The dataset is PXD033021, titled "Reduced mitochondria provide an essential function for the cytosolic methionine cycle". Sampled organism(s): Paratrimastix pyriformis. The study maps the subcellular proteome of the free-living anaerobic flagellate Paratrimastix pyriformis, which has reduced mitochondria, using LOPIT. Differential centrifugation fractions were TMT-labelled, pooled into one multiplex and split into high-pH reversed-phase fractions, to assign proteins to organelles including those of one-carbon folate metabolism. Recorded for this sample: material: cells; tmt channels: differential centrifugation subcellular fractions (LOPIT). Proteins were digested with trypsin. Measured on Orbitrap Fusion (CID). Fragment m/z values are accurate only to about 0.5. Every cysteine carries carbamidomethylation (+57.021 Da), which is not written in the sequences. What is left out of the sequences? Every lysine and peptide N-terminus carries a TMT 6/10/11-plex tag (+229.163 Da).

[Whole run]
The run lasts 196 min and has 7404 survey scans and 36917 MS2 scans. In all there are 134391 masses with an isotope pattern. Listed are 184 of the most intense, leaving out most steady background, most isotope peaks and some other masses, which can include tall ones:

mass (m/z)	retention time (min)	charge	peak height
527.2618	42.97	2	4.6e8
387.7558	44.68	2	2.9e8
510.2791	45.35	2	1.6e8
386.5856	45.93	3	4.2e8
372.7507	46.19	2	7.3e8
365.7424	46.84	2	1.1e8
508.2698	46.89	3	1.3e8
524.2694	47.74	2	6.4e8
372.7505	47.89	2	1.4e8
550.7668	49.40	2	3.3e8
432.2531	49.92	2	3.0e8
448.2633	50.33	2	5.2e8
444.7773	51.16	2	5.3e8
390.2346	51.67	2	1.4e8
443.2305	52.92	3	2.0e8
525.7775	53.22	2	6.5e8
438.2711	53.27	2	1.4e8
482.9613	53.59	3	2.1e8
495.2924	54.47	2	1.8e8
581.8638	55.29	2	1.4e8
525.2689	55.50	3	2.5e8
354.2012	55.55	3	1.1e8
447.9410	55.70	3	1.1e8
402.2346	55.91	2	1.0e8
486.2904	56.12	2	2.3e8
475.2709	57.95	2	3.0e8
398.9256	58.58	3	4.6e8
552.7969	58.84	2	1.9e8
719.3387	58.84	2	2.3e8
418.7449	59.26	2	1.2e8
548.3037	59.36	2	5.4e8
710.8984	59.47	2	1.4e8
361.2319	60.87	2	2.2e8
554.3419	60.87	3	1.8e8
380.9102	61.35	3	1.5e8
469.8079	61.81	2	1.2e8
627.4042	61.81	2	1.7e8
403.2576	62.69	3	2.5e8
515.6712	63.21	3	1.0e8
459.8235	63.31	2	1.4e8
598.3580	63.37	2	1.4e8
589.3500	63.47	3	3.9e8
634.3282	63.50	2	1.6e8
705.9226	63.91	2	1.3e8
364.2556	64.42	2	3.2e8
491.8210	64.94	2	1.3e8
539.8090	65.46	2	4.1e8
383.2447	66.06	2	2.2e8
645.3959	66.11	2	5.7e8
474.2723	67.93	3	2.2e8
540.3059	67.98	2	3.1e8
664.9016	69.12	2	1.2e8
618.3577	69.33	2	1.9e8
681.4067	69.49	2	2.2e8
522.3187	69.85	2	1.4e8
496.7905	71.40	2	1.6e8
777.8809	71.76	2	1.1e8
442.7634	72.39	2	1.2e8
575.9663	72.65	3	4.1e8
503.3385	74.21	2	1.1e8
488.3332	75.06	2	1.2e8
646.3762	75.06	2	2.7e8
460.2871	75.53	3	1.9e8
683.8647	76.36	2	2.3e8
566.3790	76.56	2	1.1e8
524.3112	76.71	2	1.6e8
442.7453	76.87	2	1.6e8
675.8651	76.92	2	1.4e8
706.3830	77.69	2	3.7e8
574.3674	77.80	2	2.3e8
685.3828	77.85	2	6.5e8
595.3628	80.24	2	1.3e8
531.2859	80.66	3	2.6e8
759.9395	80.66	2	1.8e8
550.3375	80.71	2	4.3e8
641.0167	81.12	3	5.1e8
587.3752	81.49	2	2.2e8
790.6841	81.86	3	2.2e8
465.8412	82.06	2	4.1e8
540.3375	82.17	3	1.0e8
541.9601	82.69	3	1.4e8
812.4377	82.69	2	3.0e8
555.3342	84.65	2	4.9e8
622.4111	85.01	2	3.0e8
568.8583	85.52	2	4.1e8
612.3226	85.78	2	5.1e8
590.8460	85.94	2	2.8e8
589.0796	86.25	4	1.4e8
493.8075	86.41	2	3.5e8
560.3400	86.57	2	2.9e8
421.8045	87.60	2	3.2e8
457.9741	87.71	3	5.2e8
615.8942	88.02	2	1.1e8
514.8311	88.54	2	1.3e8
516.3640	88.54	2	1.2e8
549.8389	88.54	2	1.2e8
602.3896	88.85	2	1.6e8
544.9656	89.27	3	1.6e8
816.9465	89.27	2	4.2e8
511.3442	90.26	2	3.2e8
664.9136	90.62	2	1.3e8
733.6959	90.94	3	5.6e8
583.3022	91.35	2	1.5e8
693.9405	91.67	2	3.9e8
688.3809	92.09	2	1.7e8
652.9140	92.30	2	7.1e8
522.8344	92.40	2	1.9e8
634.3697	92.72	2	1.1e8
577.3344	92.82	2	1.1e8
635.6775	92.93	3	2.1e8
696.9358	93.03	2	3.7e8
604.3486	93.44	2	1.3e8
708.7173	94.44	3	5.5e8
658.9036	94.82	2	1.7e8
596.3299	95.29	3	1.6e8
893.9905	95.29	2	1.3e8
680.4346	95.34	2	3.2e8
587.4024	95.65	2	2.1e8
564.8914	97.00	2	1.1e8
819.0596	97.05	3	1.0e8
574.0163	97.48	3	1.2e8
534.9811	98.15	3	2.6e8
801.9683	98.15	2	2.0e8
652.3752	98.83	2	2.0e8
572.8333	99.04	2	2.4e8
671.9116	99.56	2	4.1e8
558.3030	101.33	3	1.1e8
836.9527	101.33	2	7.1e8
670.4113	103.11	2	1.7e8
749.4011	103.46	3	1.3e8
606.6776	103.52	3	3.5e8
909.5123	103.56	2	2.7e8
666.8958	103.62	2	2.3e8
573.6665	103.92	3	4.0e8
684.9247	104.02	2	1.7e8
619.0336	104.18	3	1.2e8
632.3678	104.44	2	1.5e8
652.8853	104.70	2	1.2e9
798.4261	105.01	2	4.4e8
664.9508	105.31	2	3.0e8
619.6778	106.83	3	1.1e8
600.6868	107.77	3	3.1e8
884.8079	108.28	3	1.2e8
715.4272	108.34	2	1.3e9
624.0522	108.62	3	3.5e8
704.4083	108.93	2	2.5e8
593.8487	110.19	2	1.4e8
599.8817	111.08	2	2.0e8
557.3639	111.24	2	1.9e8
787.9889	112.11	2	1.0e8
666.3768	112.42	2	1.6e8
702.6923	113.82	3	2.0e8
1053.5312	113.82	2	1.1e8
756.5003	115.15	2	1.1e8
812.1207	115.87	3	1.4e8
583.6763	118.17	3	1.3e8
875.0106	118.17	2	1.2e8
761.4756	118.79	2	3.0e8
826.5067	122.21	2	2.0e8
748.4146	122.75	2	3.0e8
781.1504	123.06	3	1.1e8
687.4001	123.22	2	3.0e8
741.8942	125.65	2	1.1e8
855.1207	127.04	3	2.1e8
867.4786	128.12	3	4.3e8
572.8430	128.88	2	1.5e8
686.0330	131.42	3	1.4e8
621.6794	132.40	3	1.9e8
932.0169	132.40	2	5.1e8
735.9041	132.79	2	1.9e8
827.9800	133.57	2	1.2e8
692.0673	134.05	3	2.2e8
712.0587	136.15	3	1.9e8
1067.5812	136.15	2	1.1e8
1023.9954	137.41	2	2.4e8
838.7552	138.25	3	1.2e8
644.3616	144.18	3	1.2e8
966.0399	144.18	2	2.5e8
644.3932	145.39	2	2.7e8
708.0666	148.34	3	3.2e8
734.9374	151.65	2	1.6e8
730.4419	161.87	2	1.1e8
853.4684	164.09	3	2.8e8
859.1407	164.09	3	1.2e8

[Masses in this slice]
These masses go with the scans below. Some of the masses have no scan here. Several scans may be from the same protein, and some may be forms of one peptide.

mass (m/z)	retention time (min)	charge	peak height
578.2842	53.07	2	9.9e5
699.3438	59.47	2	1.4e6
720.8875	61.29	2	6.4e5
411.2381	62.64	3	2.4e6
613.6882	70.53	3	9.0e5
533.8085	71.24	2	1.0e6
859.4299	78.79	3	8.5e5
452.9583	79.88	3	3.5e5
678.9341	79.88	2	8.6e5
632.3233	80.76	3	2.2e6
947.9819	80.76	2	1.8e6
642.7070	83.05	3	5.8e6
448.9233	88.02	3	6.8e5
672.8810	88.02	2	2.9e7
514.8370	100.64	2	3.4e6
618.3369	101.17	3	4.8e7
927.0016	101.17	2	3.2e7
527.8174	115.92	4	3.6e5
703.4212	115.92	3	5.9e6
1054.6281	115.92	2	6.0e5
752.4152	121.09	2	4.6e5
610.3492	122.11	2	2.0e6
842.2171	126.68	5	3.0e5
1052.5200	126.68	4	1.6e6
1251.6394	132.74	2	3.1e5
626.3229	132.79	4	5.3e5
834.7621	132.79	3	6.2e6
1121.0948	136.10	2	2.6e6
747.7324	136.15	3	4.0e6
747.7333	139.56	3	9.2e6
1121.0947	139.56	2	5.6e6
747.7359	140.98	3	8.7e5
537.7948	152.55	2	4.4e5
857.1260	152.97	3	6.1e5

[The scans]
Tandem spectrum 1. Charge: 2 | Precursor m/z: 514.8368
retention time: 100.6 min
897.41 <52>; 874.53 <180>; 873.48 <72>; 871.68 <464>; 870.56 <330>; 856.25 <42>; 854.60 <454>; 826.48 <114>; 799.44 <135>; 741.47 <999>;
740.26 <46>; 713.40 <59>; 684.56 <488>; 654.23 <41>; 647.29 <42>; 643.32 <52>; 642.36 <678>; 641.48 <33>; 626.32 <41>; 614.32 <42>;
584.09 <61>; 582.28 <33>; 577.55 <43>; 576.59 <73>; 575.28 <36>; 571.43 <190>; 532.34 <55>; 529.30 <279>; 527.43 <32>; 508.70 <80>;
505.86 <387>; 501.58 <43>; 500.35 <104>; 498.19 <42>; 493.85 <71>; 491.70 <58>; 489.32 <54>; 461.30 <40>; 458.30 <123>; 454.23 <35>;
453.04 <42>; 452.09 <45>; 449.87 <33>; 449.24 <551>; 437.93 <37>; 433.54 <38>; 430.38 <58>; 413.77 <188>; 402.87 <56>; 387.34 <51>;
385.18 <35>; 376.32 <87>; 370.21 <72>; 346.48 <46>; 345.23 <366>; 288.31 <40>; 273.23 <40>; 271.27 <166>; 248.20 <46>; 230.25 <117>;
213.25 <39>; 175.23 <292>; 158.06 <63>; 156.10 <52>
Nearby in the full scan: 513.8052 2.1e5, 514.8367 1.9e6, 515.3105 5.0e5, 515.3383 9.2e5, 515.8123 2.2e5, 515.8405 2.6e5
Labelled peaks: 175.23 [y1]; 288.31 [y2]; 387.34 [y3]; 500.35 [y4]; 571.43 [y5]; 684.56 [y6]; 345.23 [b1]; 458.30 [b2]; 529.30 [b3]; 642.36 [b4]; 741.47 [b5]; 854.60 [b6]; 271.27 [y2-17]; 430.38 [a2]; 505.86 [parent-18^2+]; 643.32 [b4 isotope]
Candidates, best first:
  DIAIVLR	high

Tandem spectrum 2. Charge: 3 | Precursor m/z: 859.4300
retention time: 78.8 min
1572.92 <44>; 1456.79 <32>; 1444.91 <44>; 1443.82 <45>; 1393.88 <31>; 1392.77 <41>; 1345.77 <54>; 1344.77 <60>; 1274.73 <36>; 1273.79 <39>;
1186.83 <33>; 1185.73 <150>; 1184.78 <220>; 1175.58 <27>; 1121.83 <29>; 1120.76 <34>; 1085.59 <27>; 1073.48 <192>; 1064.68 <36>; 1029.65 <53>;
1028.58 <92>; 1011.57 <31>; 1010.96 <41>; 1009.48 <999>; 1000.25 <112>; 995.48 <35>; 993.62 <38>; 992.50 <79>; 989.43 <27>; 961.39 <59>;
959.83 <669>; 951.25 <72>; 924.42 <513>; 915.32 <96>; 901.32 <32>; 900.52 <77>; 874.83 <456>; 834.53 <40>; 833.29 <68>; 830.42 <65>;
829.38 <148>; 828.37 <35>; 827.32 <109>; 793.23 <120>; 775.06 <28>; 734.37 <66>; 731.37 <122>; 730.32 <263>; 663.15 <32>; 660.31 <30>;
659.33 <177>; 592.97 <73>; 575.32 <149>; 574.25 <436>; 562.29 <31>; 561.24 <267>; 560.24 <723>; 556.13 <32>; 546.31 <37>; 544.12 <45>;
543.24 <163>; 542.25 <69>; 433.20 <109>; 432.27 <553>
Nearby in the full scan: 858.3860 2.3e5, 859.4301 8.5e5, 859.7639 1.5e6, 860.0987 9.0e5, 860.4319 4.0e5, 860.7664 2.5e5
Labelled peaks: 432.27 [y3]; 560.24 [y4]; 659.33 [y5]; 730.32 [y6]; 992.50 [y8]; 1392.77 [y12]; 775.06 [y14^2+]; 574.25 [b4]; 900.52 [b8]; 1028.58 [b9]; 1085.59 [b10]; 1184.78 [b11]; 592.97 [b11^2+]; 1456.79 [b14]; 793.23 [b15^2+]; 924.42 [b17^2+]; 959.83 [b18^2+]; 1009.48 [b19^2+]; 1073.48 [b20^2+]; 542.25 [y4-18]; 1011.57 [b9-17]; 1000.25 [b19-18^2+]; 546.31 [a4]; 543.24 [y4-17 or b10^2+]; 829.38 [y7 or b7]; 874.83 [y16^2+ or b16^2+]; 433.20 [y3 isotope]; 561.24 [y4 isotope]; 575.32 [b4 isotope]; 660.31 [y5 isotope]; 731.37 [y6 isotope]; 993.62 [y8 isotope]; 1029.65 [b9 isotope]; 1185.73 [b11 isotope]; 1393.88 [y12 isotope]
Candidates, best first:
  ESGAPGTAQGVGSQQYVAVQPCR	high

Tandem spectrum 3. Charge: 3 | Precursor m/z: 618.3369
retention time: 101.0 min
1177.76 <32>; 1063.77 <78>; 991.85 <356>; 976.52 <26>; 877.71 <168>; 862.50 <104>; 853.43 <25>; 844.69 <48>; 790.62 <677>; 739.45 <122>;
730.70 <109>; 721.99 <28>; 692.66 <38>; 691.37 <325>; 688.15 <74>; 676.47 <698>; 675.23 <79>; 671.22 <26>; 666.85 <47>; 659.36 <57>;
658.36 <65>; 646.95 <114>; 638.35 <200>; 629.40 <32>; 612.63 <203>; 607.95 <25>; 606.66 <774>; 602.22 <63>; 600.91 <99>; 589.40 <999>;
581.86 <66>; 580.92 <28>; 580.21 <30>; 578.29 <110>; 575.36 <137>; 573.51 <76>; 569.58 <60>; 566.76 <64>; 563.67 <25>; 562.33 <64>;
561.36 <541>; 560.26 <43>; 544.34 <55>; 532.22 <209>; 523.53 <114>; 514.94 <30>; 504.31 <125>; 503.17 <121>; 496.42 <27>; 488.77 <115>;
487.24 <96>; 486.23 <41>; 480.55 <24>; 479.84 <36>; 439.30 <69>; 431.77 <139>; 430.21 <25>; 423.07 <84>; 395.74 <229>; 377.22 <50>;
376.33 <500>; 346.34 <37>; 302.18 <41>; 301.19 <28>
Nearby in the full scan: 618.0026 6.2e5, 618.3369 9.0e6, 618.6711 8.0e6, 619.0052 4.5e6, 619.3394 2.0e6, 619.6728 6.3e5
Labelled peaks: 376.33 [y1]; 504.31 [y2]; 561.36 [y3]; 676.47 [y4]; 862.50 [y5]; 431.77 [y5^2+]; 976.52 [y6]; 488.77 [y6^2+]; 1063.77 [y7]; 532.22 [y7^2+]; 581.86 [y8^2+]; 578.29 [b3]; 691.37 [b4]; 790.62 [b5]; 395.74 [b5^2+]; 877.71 [b6]; 439.30 [b6^2+]; 496.42 [b7^2+]; 1177.76 [b8]; 589.40 [b8^2+]; 646.95 [b9^2+]; 739.45 [b11^2+]; 544.34 [y3-17]; 658.36 [y4-18]; 523.53 [y7-18^2+]; 560.26 [b3-18]; 487.24 [b7-18^2+ or y2-17]; 730.70 [b11-18^2+ or y11^2+]; 612.63 [parent-18^3+]; 377.22 [y1 isotope]; 562.33 [y3 isotope]
Candidates, best first:
  YGQIVSNWDGQK	high

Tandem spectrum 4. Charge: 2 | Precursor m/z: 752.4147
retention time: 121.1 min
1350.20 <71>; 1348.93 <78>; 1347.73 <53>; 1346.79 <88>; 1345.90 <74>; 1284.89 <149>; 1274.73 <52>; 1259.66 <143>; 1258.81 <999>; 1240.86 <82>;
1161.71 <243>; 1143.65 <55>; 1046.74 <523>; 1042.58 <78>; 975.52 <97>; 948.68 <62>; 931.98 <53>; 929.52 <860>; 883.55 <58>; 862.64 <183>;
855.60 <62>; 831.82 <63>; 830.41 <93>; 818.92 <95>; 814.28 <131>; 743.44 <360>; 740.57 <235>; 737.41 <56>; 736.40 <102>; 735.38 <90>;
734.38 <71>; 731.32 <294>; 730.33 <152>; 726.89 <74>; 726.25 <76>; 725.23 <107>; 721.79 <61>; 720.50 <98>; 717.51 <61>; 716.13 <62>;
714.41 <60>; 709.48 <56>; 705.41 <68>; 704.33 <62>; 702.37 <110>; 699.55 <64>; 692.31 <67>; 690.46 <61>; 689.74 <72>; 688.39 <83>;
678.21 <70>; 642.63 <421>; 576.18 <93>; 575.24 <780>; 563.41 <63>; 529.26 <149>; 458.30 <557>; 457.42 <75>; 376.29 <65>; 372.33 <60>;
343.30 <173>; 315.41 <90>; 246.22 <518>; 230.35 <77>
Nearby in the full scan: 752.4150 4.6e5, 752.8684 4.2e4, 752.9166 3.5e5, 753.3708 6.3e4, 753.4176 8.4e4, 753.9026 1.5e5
Labelled peaks: 246.22 [y2]; 575.24 [y5]; 690.46 [y6]; 862.64 [y8]; 975.52 [y9]; 1046.74 [y10]; 1161.71 [y11]; 343.30 [b1]; 458.30 [b2]; 529.26 [b3]; 642.63 [b4]; 814.28 [b6]; 929.52 [b7]; 1042.58 [b8]; 1258.81 [b10]; 1240.86 [b10-18]; 315.41 [a1]; 576.18 [y5 isotope]; 1259.66 [b10 isotope]
Candidates, best first:
  IDALTADLTDAR	high

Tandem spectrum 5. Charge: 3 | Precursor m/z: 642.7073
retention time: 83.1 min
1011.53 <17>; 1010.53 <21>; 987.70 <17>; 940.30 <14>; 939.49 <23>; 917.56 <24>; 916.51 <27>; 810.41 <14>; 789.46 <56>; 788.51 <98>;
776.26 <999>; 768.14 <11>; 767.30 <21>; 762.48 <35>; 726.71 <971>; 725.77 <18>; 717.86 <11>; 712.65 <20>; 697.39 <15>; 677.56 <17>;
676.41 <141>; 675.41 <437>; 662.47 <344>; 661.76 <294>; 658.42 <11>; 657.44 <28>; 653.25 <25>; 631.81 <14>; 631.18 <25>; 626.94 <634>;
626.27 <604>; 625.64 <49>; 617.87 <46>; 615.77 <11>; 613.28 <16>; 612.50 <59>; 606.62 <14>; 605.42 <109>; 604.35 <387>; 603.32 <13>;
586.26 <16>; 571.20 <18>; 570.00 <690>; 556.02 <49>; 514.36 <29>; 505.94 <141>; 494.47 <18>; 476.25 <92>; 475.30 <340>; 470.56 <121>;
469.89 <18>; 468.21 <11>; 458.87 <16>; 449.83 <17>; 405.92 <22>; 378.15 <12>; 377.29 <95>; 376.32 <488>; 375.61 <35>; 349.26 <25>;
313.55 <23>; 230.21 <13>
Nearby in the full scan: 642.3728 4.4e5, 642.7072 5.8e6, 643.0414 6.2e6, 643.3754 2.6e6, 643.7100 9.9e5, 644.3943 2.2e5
Labelled peaks: 376.32 [y1]; 475.30 [y2]; 604.35 [y3]; 675.41 [y4]; 788.51 [y5]; 916.51 [y6]; 626.27 [b4]; 349.26 [b5^2+]; 405.92 [b6^2+]; 939.49 [b7]; 470.56 [b7^2+]; 1010.53 [b8]; 505.94 [b8^2+]; 570.00 [b9^2+]; 661.76 [b11^2+]; 726.71 [b12^2+]; 776.26 [b13^2+]; 657.44 [y4-18]; 377.29 [y1 isotope]; 476.25 [y2 isotope]; 605.42 [y3 isotope]; 658.42 [y4-18 isotope]; 676.41 [y4 isotope]; 940.30 [b7 isotope]; 1011.53 [b8 isotope]
Candidates, best first:
  THTGALEAQLAEVK	high

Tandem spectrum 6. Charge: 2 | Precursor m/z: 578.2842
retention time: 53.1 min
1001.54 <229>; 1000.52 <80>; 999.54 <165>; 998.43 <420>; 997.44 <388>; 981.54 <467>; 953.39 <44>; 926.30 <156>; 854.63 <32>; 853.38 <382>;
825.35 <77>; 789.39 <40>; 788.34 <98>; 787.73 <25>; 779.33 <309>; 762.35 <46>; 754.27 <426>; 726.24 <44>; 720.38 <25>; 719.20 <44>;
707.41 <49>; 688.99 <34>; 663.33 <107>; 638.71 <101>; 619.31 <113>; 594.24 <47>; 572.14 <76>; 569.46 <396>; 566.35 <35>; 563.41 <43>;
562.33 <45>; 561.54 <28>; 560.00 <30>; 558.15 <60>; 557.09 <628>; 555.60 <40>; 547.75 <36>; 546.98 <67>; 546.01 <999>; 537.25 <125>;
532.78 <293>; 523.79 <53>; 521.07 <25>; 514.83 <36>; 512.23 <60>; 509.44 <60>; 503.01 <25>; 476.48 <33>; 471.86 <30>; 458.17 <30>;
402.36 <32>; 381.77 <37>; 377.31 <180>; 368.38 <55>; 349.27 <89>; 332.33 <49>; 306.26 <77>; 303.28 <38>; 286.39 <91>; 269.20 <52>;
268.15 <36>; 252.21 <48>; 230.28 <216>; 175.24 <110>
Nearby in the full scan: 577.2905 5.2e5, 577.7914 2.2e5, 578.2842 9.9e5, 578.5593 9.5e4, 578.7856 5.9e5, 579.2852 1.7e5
Labelled peaks: 175.24 [y1]; 303.28 [y2]; 402.36 [y3]; 562.33 [y4]; 619.31 [y5]; 779.33 [y6]; 377.31 [b1]; 537.25 [b2]; 594.24 [b3]; 754.27 [b4]; 853.38 [b5]; 981.54 [b6]; 762.35 [y6-17]; 349.27 [a1]; 566.35 [a3]; 569.46 [parent-18^2+]
Candidates, best first:
  FCGCVQR	fairly high

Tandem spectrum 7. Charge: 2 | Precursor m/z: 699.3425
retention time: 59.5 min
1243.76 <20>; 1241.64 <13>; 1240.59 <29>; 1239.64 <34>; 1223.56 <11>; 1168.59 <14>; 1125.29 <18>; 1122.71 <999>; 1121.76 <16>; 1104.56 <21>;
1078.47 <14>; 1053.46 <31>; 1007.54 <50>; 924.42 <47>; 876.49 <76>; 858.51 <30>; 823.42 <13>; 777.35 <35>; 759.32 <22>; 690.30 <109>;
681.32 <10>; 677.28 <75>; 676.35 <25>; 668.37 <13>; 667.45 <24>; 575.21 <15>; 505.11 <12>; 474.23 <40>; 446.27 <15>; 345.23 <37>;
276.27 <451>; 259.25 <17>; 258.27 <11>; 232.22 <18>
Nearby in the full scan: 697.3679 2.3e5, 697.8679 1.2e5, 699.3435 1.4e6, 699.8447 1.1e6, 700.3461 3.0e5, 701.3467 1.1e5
Labelled peaks: 276.27 [y2]; 924.42 [y8]; 1053.46 [y9]; 345.23 [b1]; 474.23 [b2]; 676.35 [b4]; 777.35 [b5]; 876.49 [b6]; 1007.54 [b7]; 1122.71 [b8]; 1223.56 [b9]; 759.32 [b5-18]; 858.51 [b6-18]; 1104.56 [b8-18]; 446.27 [a2]; 690.30 [parent-18^2+]
Candidates, best first:
  DETTTVMDTR	high

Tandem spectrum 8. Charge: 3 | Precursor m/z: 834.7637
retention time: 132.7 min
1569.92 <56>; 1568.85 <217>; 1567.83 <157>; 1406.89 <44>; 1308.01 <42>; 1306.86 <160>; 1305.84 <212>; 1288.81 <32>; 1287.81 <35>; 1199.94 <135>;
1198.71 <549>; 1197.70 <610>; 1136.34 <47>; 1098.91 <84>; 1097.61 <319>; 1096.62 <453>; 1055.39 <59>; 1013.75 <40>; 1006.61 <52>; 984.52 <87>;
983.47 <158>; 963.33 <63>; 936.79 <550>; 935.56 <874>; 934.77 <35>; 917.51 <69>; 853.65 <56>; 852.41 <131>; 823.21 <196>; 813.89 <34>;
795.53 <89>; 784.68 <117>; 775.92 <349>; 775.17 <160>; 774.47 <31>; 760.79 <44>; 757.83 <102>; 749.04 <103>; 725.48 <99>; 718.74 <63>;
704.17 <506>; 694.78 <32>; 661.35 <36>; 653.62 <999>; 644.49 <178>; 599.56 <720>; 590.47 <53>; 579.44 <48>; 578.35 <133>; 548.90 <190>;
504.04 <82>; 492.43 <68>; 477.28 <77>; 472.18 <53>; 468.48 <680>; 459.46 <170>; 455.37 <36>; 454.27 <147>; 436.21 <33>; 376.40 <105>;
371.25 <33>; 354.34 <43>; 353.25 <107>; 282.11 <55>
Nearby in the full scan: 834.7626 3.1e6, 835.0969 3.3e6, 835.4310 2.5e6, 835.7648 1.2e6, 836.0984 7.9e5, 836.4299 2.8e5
Labelled peaks: 376.40 [y1]; 477.28 [y2]; 578.35 [y3]; 725.48 [y4]; 935.56 [y6]; 468.48 [y6^2+]; 1006.61 [y7]; 504.04 [y7^2+]; 1305.84 [y10]; 653.62 [y10^2+]; 1406.89 [y11]; 704.17 [y11^2+]; 852.41 [b5]; 983.47 [b6]; 1096.62 [b7]; 548.90 [b7^2+]; 1197.70 [b8]; 599.56 [b8^2+]; 749.04 [b11^2+]; 1567.83 [b12]; 784.68 [b12^2+]; 1013.75 [b16^2+]; 917.51 [y6-18]; 1287.81 [y10-18]; 644.49 [y10-18^2+]; 459.46 [y2-18 or y6-18^2+]; 579.44 [y3 isotope]; 984.52 [b6 isotope]; 1097.61 [b7 isotope]; 1198.71 [b8 isotope]; 1288.81 [y10-18 isotope]; 1306.86 [y10 isotope]
Candidates, best first:
  MTFQDMITPDSAPLM[Oxidation]TTK	high

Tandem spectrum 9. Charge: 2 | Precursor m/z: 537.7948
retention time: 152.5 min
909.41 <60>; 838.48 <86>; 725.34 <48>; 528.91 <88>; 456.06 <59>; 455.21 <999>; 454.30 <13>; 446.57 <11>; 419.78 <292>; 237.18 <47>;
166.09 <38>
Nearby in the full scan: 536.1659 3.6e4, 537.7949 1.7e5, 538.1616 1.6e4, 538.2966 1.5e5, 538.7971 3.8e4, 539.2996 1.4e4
Labelled peaks: 166.09 [y1]; 237.18 [y2]; 725.34 [b4]; 838.48 [b5]; 909.41 [b6]; 528.91 [parent-18^2+]
Candidates, best first:
  YAFNLAF	high

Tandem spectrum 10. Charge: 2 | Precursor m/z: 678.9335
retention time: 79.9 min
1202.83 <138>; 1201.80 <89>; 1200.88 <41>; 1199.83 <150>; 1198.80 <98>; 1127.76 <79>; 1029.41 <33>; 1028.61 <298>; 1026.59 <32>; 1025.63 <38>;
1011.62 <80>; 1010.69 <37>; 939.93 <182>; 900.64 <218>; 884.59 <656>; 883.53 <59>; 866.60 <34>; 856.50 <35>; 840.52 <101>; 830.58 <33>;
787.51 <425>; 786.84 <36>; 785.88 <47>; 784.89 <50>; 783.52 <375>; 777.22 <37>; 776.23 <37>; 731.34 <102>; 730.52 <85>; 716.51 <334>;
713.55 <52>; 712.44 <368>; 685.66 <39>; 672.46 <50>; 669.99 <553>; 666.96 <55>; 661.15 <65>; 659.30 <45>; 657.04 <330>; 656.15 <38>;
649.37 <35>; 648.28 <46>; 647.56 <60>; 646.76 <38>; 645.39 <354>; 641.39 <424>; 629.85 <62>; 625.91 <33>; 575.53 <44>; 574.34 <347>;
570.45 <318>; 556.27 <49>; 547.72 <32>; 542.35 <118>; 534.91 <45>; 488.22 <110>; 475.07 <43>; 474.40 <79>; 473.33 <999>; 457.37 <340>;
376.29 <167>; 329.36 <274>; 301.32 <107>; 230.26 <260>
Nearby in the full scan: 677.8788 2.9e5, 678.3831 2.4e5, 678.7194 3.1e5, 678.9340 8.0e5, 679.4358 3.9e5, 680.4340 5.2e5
Labelled peaks: 376.29 [y1]; 473.33 [y2]; 574.34 [y3]; 645.39 [y4]; 716.51 [y5]; 787.51 [y6]; 900.64 [y7]; 1028.61 [y8]; 329.36 [b1]; 457.37 [b2]; 570.45 [b3]; 641.39 [b4]; 712.44 [b5]; 783.52 [b6]; 884.59 [b7]; 883.53 [y7-17]; 1010.69 [y8-18]; 1011.62 [y8-17]; 866.60 [b7-18]; 301.32 [a1]; 542.35 [a3]; 669.99 [parent-18^2+]; 474.40 [y2 isotope]; 575.53 [y3 isotope]; 713.55 [b5 isotope]
Candidates, best first:
  VQLAAATPK	high

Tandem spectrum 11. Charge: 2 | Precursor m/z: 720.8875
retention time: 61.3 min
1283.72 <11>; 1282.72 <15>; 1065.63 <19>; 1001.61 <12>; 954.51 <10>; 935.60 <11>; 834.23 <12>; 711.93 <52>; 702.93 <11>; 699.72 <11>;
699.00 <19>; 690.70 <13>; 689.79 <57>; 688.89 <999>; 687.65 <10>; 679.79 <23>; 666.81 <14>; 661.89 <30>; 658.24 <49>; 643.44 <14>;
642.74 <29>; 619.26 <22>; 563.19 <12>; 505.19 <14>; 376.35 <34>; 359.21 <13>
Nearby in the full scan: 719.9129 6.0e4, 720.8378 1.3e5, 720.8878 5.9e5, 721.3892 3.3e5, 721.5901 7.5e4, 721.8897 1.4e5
Labelled peaks: 376.35 [y1]; 711.93 [parent-18^2+]
Candidates, best first:
  EM[Oxidation]TDTLEK	fairly high

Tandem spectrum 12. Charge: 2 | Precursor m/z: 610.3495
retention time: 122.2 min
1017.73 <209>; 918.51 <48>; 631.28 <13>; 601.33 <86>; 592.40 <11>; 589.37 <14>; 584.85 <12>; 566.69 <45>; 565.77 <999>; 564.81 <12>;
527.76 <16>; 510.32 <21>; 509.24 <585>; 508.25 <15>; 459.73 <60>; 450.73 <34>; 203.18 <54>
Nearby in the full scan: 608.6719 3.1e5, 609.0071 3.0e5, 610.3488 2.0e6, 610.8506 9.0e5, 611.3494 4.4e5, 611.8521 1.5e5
Labelled peaks: none
Candidates, best first: no reliable match

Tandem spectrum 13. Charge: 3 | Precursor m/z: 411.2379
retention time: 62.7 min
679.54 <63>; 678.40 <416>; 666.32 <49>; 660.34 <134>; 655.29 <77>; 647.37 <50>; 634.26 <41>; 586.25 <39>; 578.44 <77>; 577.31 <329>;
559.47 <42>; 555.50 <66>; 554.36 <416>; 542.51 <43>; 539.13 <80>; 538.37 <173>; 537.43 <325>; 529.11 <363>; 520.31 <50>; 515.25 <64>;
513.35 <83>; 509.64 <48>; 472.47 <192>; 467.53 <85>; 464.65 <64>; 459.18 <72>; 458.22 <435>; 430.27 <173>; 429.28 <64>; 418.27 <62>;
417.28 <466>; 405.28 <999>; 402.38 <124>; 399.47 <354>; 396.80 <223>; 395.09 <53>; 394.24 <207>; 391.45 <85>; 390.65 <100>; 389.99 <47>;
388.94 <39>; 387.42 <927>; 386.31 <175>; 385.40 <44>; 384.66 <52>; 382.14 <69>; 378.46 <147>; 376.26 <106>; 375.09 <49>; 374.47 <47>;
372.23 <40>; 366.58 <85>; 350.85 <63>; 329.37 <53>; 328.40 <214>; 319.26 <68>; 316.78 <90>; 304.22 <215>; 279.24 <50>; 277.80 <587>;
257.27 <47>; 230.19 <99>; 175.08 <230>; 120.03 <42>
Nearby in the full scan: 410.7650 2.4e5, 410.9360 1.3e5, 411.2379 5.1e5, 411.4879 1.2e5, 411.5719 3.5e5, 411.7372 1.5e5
Labelled peaks: 175.08 [y1]; 304.22 [y2]; 417.28 [y3]; 554.36 [y4]; 277.80 [y4^2+]; 655.29 [y5]; 328.40 [y5^2+]; 430.27 [b2]; 577.31 [b3]; 678.40 [b4]; 529.11 [b7^2+]; 399.47 [b5-18^2+]; 405.28 [parent-18^3+]; 120.03 [immonium F]; 418.27 [y3 isotope]; 555.50 [y4 isotope]; 578.44 [b3 isotope]; 679.54 [b4 isotope]
Candidates, best first:
  VTFTHLER	high

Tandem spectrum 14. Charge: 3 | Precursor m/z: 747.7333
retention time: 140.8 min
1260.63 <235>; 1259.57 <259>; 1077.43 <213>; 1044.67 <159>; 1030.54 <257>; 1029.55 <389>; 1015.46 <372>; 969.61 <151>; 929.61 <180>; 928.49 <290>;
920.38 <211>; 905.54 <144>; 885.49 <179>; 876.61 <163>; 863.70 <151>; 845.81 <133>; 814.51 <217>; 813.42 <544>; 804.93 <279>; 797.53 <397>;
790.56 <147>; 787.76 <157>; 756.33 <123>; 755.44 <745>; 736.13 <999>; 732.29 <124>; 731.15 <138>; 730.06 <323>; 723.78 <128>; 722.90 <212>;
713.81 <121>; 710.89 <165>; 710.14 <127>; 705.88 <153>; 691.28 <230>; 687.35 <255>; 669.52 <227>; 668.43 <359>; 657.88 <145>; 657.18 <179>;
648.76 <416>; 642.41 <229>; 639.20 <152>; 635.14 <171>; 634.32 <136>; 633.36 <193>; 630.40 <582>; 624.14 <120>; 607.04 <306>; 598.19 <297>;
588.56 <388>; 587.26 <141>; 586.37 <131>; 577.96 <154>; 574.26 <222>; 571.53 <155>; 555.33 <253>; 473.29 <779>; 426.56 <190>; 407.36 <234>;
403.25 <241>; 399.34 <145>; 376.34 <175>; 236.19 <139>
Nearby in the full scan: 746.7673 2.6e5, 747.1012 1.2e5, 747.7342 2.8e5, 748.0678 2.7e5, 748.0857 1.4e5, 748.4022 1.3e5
Labelled peaks: 403.25 [y3]; 587.26 [y5]; 813.42 [y7]; 407.36 [y7^2+]; 928.49 [y8]; 1029.55 [y9]; 722.90 [y14^2+]; 555.33 [b3]; 668.43 [b4]; 797.53 [b5]; 969.61 [b7]; 571.53 [b9^2+]; 607.04 [b10^2+]; 863.70 [b15^2+]; 705.88 [b12-18^2+]; 814.51 [y7 isotope]; 929.61 [y8 isotope]; 1030.54 [y9 isotope]
Candidates, best first:
  LLVLEDGN[Deamidated]GATDPEALEVR	fairly high

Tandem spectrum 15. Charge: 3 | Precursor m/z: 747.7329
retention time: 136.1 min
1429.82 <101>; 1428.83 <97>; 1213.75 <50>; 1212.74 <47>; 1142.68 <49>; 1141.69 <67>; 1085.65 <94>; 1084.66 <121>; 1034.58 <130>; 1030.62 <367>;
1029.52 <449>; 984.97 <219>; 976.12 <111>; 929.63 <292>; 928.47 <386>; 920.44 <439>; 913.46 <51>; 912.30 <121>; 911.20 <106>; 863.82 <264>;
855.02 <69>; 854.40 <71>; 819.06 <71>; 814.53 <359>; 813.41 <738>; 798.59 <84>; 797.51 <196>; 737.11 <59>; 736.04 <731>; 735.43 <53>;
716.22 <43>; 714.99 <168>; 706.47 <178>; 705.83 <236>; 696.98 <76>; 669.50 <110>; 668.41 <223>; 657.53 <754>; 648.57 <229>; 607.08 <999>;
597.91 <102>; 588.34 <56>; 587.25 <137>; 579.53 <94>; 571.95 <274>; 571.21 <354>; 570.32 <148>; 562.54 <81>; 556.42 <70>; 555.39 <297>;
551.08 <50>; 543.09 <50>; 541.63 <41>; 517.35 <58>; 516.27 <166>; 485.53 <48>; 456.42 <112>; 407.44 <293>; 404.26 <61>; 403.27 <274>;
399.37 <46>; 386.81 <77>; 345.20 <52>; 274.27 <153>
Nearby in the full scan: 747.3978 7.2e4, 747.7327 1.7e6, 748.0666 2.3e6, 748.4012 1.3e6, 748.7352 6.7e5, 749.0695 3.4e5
Same precursor as scan 14, but 5 min earlier. The peaks in common include scan 14's b10^2+, b15^2+, y3, y5, y7, y7^2+, y8 and y9.
Labelled peaks: 274.27 [y2]; 403.27 [y3]; 516.27 [y4]; 587.25 [y5]; 813.41 [y7]; 407.44 [y7^2+]; 928.47 [y8]; 1029.52 [y9]; 551.08 [y10^2+]; 579.53 [y11^2+]; 456.42 [b2]; 555.39 [b3]; 668.41 [b4]; 797.51 [b5]; 1084.66 [b8]; 1141.69 [b9]; 571.21 [b9^2+]; 1212.74 [b10]; 607.08 [b10^2+]; 657.53 [b11^2+]; 1428.83 [b12]; 714.99 [b12^2+]; 863.82 [b15^2+]; 920.44 [b16^2+]; 984.97 [b17^2+]; 562.54 [b9-18^2+]; 597.91 [b10-18^2+]; 648.57 [b11-18^2+]; 705.83 [b12-18^2+]; 819.06 [b14-18^2+]; 854.40 [b15-18^2+]; 911.20 [b16-18^2+]; 570.32 [y5-17 or y11-18^2+]; 404.26 [y3 isotope]; 517.35 [y4 isotope]; 556.42 [b3 isotope]; 588.34 [y5 isotope]; 669.50 [b4 isotope]; 798.59 [b5 isotope]; 814.53 [y7 isotope]; 929.63 [y8 isotope]; 1030.62 [y9 isotope]; 1085.65 [b8 isotope]; 1142.68 [b9 isotope]; 1429.82 [b12 isotope]
Candidates, best first:
  LLVLEDGN[Deamidated]GATDPEALEVR	fairly high

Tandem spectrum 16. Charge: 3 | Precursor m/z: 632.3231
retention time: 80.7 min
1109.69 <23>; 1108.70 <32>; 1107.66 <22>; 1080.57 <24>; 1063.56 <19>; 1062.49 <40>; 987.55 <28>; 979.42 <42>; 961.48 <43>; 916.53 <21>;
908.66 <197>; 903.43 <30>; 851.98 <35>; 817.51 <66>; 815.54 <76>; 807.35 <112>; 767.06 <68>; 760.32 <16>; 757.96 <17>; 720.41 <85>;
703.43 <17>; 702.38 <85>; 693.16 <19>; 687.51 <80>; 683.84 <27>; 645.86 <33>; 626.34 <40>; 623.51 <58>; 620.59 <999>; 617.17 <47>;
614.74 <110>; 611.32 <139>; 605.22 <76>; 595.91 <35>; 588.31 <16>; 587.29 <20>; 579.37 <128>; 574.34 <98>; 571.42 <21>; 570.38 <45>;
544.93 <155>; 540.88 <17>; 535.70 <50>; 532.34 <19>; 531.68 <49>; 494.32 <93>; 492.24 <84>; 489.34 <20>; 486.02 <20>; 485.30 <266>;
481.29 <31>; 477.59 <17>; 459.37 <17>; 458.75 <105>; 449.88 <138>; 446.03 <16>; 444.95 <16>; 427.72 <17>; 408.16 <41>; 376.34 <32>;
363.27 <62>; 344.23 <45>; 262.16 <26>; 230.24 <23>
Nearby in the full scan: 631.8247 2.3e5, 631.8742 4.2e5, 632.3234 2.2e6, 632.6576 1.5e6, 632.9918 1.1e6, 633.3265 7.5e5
Labelled peaks: 262.16 [y2]; 363.27 [y3]; 492.24 [y4]; 720.41 [y6]; 807.35 [y7]; 908.66 [y8]; 979.42 [y9]; 1080.57 [y10]; 574.34 [b3]; 687.51 [b4]; 815.54 [b5]; 916.53 [b6]; 458.75 [b6^2+]; 987.55 [b7]; 494.32 [b7^2+]; 544.93 [b8^2+]; 645.86 [b10^2+]; 817.51 [b13^2+]; 587.29 [y5-18]; 485.30 [b7-18^2+]; 579.37 [b9-18^2+]; 851.98 [b14-18^2+]; 702.38 [b11^2+ or y6-18]
Candidates, best first:
  DTQLQTATSDLETSR	high

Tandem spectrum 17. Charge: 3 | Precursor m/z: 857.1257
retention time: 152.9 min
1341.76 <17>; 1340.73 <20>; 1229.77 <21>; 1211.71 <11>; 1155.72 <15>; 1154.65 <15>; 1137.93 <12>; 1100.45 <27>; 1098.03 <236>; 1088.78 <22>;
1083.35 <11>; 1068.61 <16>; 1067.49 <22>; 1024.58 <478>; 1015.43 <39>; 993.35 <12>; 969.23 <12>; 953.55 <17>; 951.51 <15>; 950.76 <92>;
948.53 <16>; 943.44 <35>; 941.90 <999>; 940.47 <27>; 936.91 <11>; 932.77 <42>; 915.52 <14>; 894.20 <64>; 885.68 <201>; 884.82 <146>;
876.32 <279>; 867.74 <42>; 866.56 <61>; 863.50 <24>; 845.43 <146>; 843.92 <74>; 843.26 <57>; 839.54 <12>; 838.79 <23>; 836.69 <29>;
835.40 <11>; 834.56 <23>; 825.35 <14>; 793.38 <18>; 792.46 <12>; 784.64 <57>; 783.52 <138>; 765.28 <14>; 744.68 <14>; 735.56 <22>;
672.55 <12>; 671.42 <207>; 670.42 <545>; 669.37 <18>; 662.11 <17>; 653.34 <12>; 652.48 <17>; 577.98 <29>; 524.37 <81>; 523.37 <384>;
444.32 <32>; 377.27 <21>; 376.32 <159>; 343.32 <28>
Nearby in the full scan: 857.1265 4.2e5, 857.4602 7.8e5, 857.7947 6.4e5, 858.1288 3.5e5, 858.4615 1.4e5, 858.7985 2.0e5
Labelled peaks: 376.32 [y1]; 523.37 [y2]; 783.52 [y4]; 1229.77 [y8]; 343.32 [b1]; 444.32 [b2]; 1067.49 [b8]; 1154.65 [b9]; 577.98 [b9^2+]; 1340.73 [b10]; 735.56 [b11^2+]; 894.20 [b14^2+]; 1098.03 [b17^2+]; 834.56 [b13-18^2+]; 884.82 [b14-18^2+]; 1088.78 [b17-18^2+]; 670.42 [y3 or b4]; 950.76 [y14^2+ or b15^2+]; 377.27 [y1 isotope]; 524.37 [y2 isotope]; 784.64 [y4 isotope]; 1068.61 [b8 isotope]; 1341.76 [b10 isotope]
Candidates, best first:
  LTPEPVSNSWEDTTLFFK	high

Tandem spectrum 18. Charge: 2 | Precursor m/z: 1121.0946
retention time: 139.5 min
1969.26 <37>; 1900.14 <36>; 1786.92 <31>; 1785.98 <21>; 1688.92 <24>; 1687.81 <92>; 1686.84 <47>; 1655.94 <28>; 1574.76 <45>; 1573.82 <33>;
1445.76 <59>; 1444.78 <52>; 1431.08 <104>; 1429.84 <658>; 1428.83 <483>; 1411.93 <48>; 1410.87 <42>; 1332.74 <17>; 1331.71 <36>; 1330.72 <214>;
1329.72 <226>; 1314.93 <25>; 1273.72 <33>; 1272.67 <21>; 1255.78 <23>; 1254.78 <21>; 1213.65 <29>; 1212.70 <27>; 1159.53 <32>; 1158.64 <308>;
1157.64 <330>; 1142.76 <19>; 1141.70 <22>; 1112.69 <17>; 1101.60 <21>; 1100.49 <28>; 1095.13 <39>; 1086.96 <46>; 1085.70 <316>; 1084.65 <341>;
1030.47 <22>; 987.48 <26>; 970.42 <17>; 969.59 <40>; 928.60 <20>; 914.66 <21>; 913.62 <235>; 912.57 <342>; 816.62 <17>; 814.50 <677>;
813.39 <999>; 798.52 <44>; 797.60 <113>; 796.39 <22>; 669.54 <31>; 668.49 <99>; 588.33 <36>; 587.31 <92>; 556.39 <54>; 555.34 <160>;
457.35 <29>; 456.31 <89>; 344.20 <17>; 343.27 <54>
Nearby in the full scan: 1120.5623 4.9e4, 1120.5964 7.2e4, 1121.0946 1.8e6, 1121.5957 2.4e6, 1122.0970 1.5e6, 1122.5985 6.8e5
The same neutral mass as scan 15, in a different charge state, but 3 min later. Recurring here: that scan's b5, b8, b9, b10, b12, y5, y7 and y8.
Labelled peaks: 587.31 [y5]; 813.39 [y7]; 928.60 [y8]; 1100.49 [y10]; 1157.64 [y11]; 1272.67 [y12]; 1329.72 [y13]; 1444.78 [y14]; 1573.82 [y15]; 1686.84 [y16]; 1785.98 [y17]; 343.27 [b1]; 456.31 [b2]; 555.34 [b3]; 668.49 [b4]; 797.60 [b5]; 912.57 [b6]; 969.59 [b7]; 1084.65 [b8]; 1141.70 [b9]; 1212.70 [b10]; 1428.83 [b12]; 796.39 [y7-17]; 1410.87 [b12-18]; 457.35 [b2 isotope]; 556.39 [b3 isotope]; 588.33 [y5 isotope]; 669.54 [b4 isotope]; 798.52 [b5 isotope]; 814.50 [y7 isotope]; 913.62 [b6 isotope]; 970.42 [b7 isotope]; 1101.60 [y10 isotope]; 1142.76 [b9 isotope]; 1330.72 [y13 isotope]
Candidates, best first:
  LLVLEDGN[Deamidated]GATDPEALEVR	high

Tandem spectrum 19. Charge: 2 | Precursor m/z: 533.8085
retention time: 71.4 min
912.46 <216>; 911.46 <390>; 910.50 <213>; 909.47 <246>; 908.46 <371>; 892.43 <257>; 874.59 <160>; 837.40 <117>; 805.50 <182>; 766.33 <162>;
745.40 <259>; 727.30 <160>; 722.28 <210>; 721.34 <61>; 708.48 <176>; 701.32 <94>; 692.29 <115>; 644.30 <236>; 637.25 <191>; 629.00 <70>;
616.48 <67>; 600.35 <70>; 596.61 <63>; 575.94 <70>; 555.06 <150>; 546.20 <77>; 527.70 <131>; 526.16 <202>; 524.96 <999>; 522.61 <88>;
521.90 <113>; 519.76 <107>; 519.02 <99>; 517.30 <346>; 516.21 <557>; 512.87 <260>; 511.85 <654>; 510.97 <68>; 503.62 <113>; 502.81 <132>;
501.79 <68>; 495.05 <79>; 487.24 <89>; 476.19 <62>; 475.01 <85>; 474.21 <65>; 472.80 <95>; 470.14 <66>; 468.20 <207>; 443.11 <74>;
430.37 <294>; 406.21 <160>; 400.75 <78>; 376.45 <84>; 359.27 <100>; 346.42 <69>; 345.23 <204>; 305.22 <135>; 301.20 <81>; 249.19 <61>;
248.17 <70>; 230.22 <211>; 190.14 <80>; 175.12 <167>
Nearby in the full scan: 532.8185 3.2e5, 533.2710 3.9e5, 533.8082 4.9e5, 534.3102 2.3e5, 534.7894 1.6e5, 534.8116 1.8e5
Labelled peaks: 175.12 [y1]; 637.25 [y5]; 766.33 [y6]; 301.20 [b1]; 644.30 [b4]; 745.40 [b5]; 892.43 [b6]; 727.30 [b5-18]; 524.96 [parent-18^2+]
Candidates, best first:
  AETITFR	medium

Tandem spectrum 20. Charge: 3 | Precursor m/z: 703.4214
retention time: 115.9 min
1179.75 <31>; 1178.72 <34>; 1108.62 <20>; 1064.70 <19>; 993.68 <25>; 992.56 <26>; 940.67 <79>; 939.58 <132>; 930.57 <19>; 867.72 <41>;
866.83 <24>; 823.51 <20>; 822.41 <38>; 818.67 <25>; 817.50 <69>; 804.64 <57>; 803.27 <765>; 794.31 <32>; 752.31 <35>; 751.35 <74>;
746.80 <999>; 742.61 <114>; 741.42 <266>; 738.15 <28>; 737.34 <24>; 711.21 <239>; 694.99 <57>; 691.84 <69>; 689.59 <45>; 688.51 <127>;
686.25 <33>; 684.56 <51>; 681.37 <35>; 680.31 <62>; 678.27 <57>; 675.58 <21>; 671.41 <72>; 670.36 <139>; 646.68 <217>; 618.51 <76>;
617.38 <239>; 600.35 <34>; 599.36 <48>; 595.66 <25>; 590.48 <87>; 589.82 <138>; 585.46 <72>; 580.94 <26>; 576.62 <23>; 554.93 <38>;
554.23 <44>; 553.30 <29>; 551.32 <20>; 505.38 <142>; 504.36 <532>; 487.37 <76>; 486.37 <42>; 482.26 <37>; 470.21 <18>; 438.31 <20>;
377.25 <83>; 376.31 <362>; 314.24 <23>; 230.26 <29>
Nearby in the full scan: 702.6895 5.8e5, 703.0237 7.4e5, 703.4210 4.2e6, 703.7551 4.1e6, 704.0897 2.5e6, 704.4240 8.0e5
Labelled peaks: 376.31 [y1]; 504.36 [y2]; 617.38 [y3]; 688.51 [y4]; 817.50 [y5]; 930.57 [y6]; 585.46 [y9^2+]; 684.56 [y11^2+]; 599.36 [b4]; 670.36 [b5]; 741.42 [b6]; 939.58 [b8]; 1178.72 [b11]; 589.82 [b11^2+]; 646.68 [b12^2+]; 746.80 [b14^2+]; 803.27 [b15^2+]; 486.37 [y2-18]; 487.37 [y2-17]; 711.21 [b13^2+ or y12-18^2+]; 377.25 [y1 isotope]; 505.38 [y2 isotope]; 618.51 [y3 isotope]; 689.59 [y4 isotope]; 742.61 [b6 isotope]; 818.67 [y5 isotope]; 940.67 [b8 isotope]; 1179.75 [b11 isotope]
Candidates, best first:
  GQLAAAPTPAALEAIQK	high

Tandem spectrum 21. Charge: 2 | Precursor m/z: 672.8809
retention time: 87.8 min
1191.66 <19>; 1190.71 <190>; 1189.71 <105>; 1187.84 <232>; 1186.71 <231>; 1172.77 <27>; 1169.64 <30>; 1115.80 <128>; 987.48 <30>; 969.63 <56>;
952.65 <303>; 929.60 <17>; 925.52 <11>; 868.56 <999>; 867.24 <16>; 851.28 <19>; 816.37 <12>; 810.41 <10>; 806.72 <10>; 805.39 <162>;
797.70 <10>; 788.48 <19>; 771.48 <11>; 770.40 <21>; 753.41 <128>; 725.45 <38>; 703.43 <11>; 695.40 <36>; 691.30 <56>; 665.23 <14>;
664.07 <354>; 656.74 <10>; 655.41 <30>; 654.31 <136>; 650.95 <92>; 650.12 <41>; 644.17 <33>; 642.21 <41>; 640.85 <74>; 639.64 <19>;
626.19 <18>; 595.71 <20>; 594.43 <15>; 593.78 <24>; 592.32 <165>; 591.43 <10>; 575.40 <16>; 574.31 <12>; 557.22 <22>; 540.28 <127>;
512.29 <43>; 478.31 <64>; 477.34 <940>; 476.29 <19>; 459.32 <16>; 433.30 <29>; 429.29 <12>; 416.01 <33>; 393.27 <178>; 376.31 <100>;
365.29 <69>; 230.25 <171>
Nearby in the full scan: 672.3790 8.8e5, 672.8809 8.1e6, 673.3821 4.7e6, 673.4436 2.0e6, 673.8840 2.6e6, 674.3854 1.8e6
Labelled peaks: 376.31 [y1]; 477.34 [y2]; 592.32 [y3]; 691.30 [y4]; 805.39 [y5]; 952.65 [y6]; 393.27 [b1]; 540.28 [b2]; 654.31 [b3]; 753.41 [b4]; 868.56 [b5]; 969.63 [b6]; 365.29 [a1]; 512.29 [a2]; 725.45 [a4]; 664.07 [parent-18^2+]; 478.31 [y2 isotope]; 655.41 [b3 isotope]
Candidates, best first:
  YFNVDTK	high

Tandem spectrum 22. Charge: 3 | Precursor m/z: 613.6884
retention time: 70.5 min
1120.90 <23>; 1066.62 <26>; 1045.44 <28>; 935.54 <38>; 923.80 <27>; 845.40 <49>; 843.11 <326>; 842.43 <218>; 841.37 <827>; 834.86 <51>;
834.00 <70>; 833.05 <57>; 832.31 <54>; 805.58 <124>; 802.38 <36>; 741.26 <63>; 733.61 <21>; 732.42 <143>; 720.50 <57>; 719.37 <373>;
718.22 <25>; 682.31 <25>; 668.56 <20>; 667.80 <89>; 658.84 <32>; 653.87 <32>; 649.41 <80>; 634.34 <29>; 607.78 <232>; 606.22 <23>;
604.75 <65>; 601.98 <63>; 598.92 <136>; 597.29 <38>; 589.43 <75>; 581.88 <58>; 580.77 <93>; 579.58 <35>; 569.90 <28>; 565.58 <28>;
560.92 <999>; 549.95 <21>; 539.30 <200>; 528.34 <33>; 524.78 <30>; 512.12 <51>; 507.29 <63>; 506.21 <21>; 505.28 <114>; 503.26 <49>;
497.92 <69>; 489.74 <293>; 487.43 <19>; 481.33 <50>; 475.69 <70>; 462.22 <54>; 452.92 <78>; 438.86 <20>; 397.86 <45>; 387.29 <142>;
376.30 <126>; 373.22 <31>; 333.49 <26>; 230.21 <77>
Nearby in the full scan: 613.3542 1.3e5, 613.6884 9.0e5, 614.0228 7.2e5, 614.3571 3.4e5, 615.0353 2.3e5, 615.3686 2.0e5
Labelled peaks: 376.30 [y1]; 505.28 [y2]; 719.37 [y4]; 935.54 [y6]; 1066.62 [y7]; 387.29 [b3^2+]; 503.26 [b5^2+]; 560.92 [b6^2+]; 667.80 [b8^2+]; 732.42 [b9^2+]; 607.78 [parent-18^3+]; 506.21 [y2 isotope]; 720.50 [y4 isotope]
Candidates, best first:
  GKEMTDTLEK	high

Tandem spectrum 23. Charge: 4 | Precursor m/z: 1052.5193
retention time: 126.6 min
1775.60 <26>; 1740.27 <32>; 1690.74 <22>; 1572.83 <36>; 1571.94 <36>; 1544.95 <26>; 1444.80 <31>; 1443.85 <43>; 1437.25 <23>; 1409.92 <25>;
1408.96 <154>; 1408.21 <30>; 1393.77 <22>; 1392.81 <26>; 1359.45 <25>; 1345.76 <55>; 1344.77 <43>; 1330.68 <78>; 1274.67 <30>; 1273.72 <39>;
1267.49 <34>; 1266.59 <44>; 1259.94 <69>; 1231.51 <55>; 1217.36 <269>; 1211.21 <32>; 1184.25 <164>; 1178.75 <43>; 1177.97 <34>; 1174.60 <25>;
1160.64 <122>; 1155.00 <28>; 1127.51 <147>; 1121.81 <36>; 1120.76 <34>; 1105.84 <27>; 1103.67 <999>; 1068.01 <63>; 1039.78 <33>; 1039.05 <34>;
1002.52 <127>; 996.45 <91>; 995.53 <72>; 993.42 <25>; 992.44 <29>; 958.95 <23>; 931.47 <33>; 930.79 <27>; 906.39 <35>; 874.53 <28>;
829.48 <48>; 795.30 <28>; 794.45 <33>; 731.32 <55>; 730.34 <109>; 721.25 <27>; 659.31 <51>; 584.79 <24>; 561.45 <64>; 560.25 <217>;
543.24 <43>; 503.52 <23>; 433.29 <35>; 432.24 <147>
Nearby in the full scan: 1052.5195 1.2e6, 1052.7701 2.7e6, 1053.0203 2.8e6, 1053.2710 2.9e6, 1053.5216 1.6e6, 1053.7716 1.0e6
Against scan 2, this peptide measures about 1630.78 Da heavier. The peaks in common include scan 2's y3, y4, y5, y6, y8 and y12. Moved by the same mass, divided by the ion's charge: that scan's b11^2+ to 1408.21 (b25^2+ here).
Labelled peaks: 432.24 [y3]; 560.25 [y4]; 659.31 [y5]; 730.34 [y6]; 829.48 [y7]; 992.44 [y8]; 1392.81 [y12]; 906.39 [b6]; 584.79 [b8^2+]; 794.45 [b12^2+]; 995.53 [b15^2+]; 1039.05 [b16^2+]; 1408.21 [b25^2+]; 543.24 [y4-17]; 433.29 [y3 isotope]; 561.45 [y4 isotope]; 731.32 [y6 isotope]; 1393.77 [y12 isotope]
Candidates, best first:
  TIHPLDVYTNGFCLESGAPGTAQGVGSQQYVAVQPCR	high

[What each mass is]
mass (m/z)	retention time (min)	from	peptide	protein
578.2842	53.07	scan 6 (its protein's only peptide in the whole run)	FCGCVQR	ditrans,polycis-polyprenyl diphosphate synthase [(2E,6E)-farnesyldiphosphate specific] (A0ABQ8URB2) (rests on one peptide)
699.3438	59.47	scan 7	DETTTVMDTR	ABC3 transporter permease C-terminal domain-containing protein (A0ABQ8UQ25)
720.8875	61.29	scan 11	EM[Oxidation]TDTLEK	Uncharacterized protein (A0ABQ8UGV2)
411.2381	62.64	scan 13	VTFTHLER	ABC3 transporter permease C-terminal domain-containing protein (A0ABQ8UQ25)
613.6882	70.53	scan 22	GKEMTDTLEK	Uncharacterized protein (A0ABQ8UGV2)
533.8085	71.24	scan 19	AETITFR (uncertain)	Uncharacterized protein (A0ABQ8UGV2), if the peptide is right
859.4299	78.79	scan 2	ESGAPGTAQGVGSQQYVAVQPCR	DOMON domain-containing protein (A0ABQ8UWN4)
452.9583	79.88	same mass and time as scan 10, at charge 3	VQLAAATPK	Uncharacterized protein (A0ABQ8UGV2)
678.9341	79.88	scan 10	VQLAAATPK	Uncharacterized protein (A0ABQ8UGV2)
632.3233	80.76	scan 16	DTQLQTATSDLETSR	Uncharacterized protein (A0ABQ8UGV2)
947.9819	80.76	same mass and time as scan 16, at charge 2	DTQLQTATSDLETSR	Uncharacterized protein (A0ABQ8UGV2)
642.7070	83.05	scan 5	THTGALEAQLAEVK	Uncharacterized protein (A0ABQ8UGV2)
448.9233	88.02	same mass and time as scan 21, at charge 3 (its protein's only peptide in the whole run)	YFNVDTK	Protein YIPF (A0ABQ8UPL1) (rests on one peptide)
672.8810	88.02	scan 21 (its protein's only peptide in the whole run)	YFNVDTK	Protein YIPF (A0ABQ8UPL1) (rests on one peptide)
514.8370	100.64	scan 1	DIAIVLR	ABC3 transporter permease C-terminal domain-containing protein (A0ABQ8UQ25)
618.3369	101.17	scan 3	YGQIVSNWDGQK	DOMON domain-containing protein (A0ABQ8UWN4)
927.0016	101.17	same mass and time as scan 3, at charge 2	YGQIVSNWDGQK	DOMON domain-containing protein (A0ABQ8UWN4)
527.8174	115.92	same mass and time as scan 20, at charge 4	GQLAAAPTPAALEAIQK	Uncharacterized protein (A0ABQ8UGV2)
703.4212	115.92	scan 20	GQLAAAPTPAALEAIQK	Uncharacterized protein (A0ABQ8UGV2)
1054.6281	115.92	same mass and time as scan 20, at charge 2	GQLAAAPTPAALEAIQK	Uncharacterized protein (A0ABQ8UGV2)
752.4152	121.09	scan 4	IDALTADLTDAR	Uncharacterized protein (A0ABQ8UGV2)
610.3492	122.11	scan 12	unknown	-
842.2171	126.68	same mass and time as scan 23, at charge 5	TIHPLDVYTNGFCLESGAPGTAQGVGSQQYVAVQPCR	DOMON domain-containing protein (A0ABQ8UWN4)
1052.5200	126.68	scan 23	TIHPLDVYTNGFCLESGAPGTAQGVGSQQYVAVQPCR	DOMON domain-containing protein (A0ABQ8UWN4)
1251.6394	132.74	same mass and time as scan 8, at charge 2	MTFQDMITPDSAPLM[Oxidation]TTK	DOMON domain-containing protein (A0ABQ8UWN4)
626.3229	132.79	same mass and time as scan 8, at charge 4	MTFQDMITPDSAPLM[Oxidation]TTK	DOMON domain-containing protein (A0ABQ8UWN4)
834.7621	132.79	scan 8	MTFQDMITPDSAPLM[Oxidation]TTK	DOMON domain-containing protein (A0ABQ8UWN4)
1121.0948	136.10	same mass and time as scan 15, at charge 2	LLVLEDGN[Deamidated]GATDPEALEVR	DOMON domain-containing protein (A0ABQ8UWN4)
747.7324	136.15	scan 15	LLVLEDGN[Deamidated]GATDPEALEVR	DOMON domain-containing protein (A0ABQ8UWN4)
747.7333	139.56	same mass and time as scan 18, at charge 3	LLVLEDGN[Deamidated]GATDPEALEVR	DOMON domain-containing protein (A0ABQ8UWN4)
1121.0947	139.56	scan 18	LLVLEDGN[Deamidated]GATDPEALEVR	DOMON domain-containing protein (A0ABQ8UWN4)
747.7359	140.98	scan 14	LLVLEDGN[Deamidated]GATDPEALEVR	DOMON domain-containing protein (A0ABQ8UWN4)
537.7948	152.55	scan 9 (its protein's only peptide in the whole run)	YAFNLAF	Uncharacterized protein (A0ABQ8UMX4) (rests on one peptide)
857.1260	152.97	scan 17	LTPEPVSNSWEDTTLFFK	DOMON domain-containing protein (A0ABQ8UWN4)

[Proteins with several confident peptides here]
- Scans 1, 7 and 13: 3 peptides of ABC3 transporter permease C-terminal domain-containing protein (PAPYR_3178, A0ABQ8UQ25). These scans cover residues 502-509, 971-980 and 1117-1123 of its 1127 residues.
- Scans 2, 3, 8, 14, 15, 17, 18 and 23: 6 peptides of DOMON domain-containing protein (PAPYR_83, A0ABQ8UWN4). These scans cover residues 27-75, 139-156 and 174-210 of its 278 residues.
- Scans 4, 5, 10, 11, 16, 20 and 22: 7 peptides of Uncharacterized protein (PAPYR_6897, A0ABQ8UGV2). These scans cover residues 1434-1448, 1472-1483, 1518-1526, 1549-1565, 1694-1703 and 1847-1860 of its 2137 residues. Scan 19 may belong here too.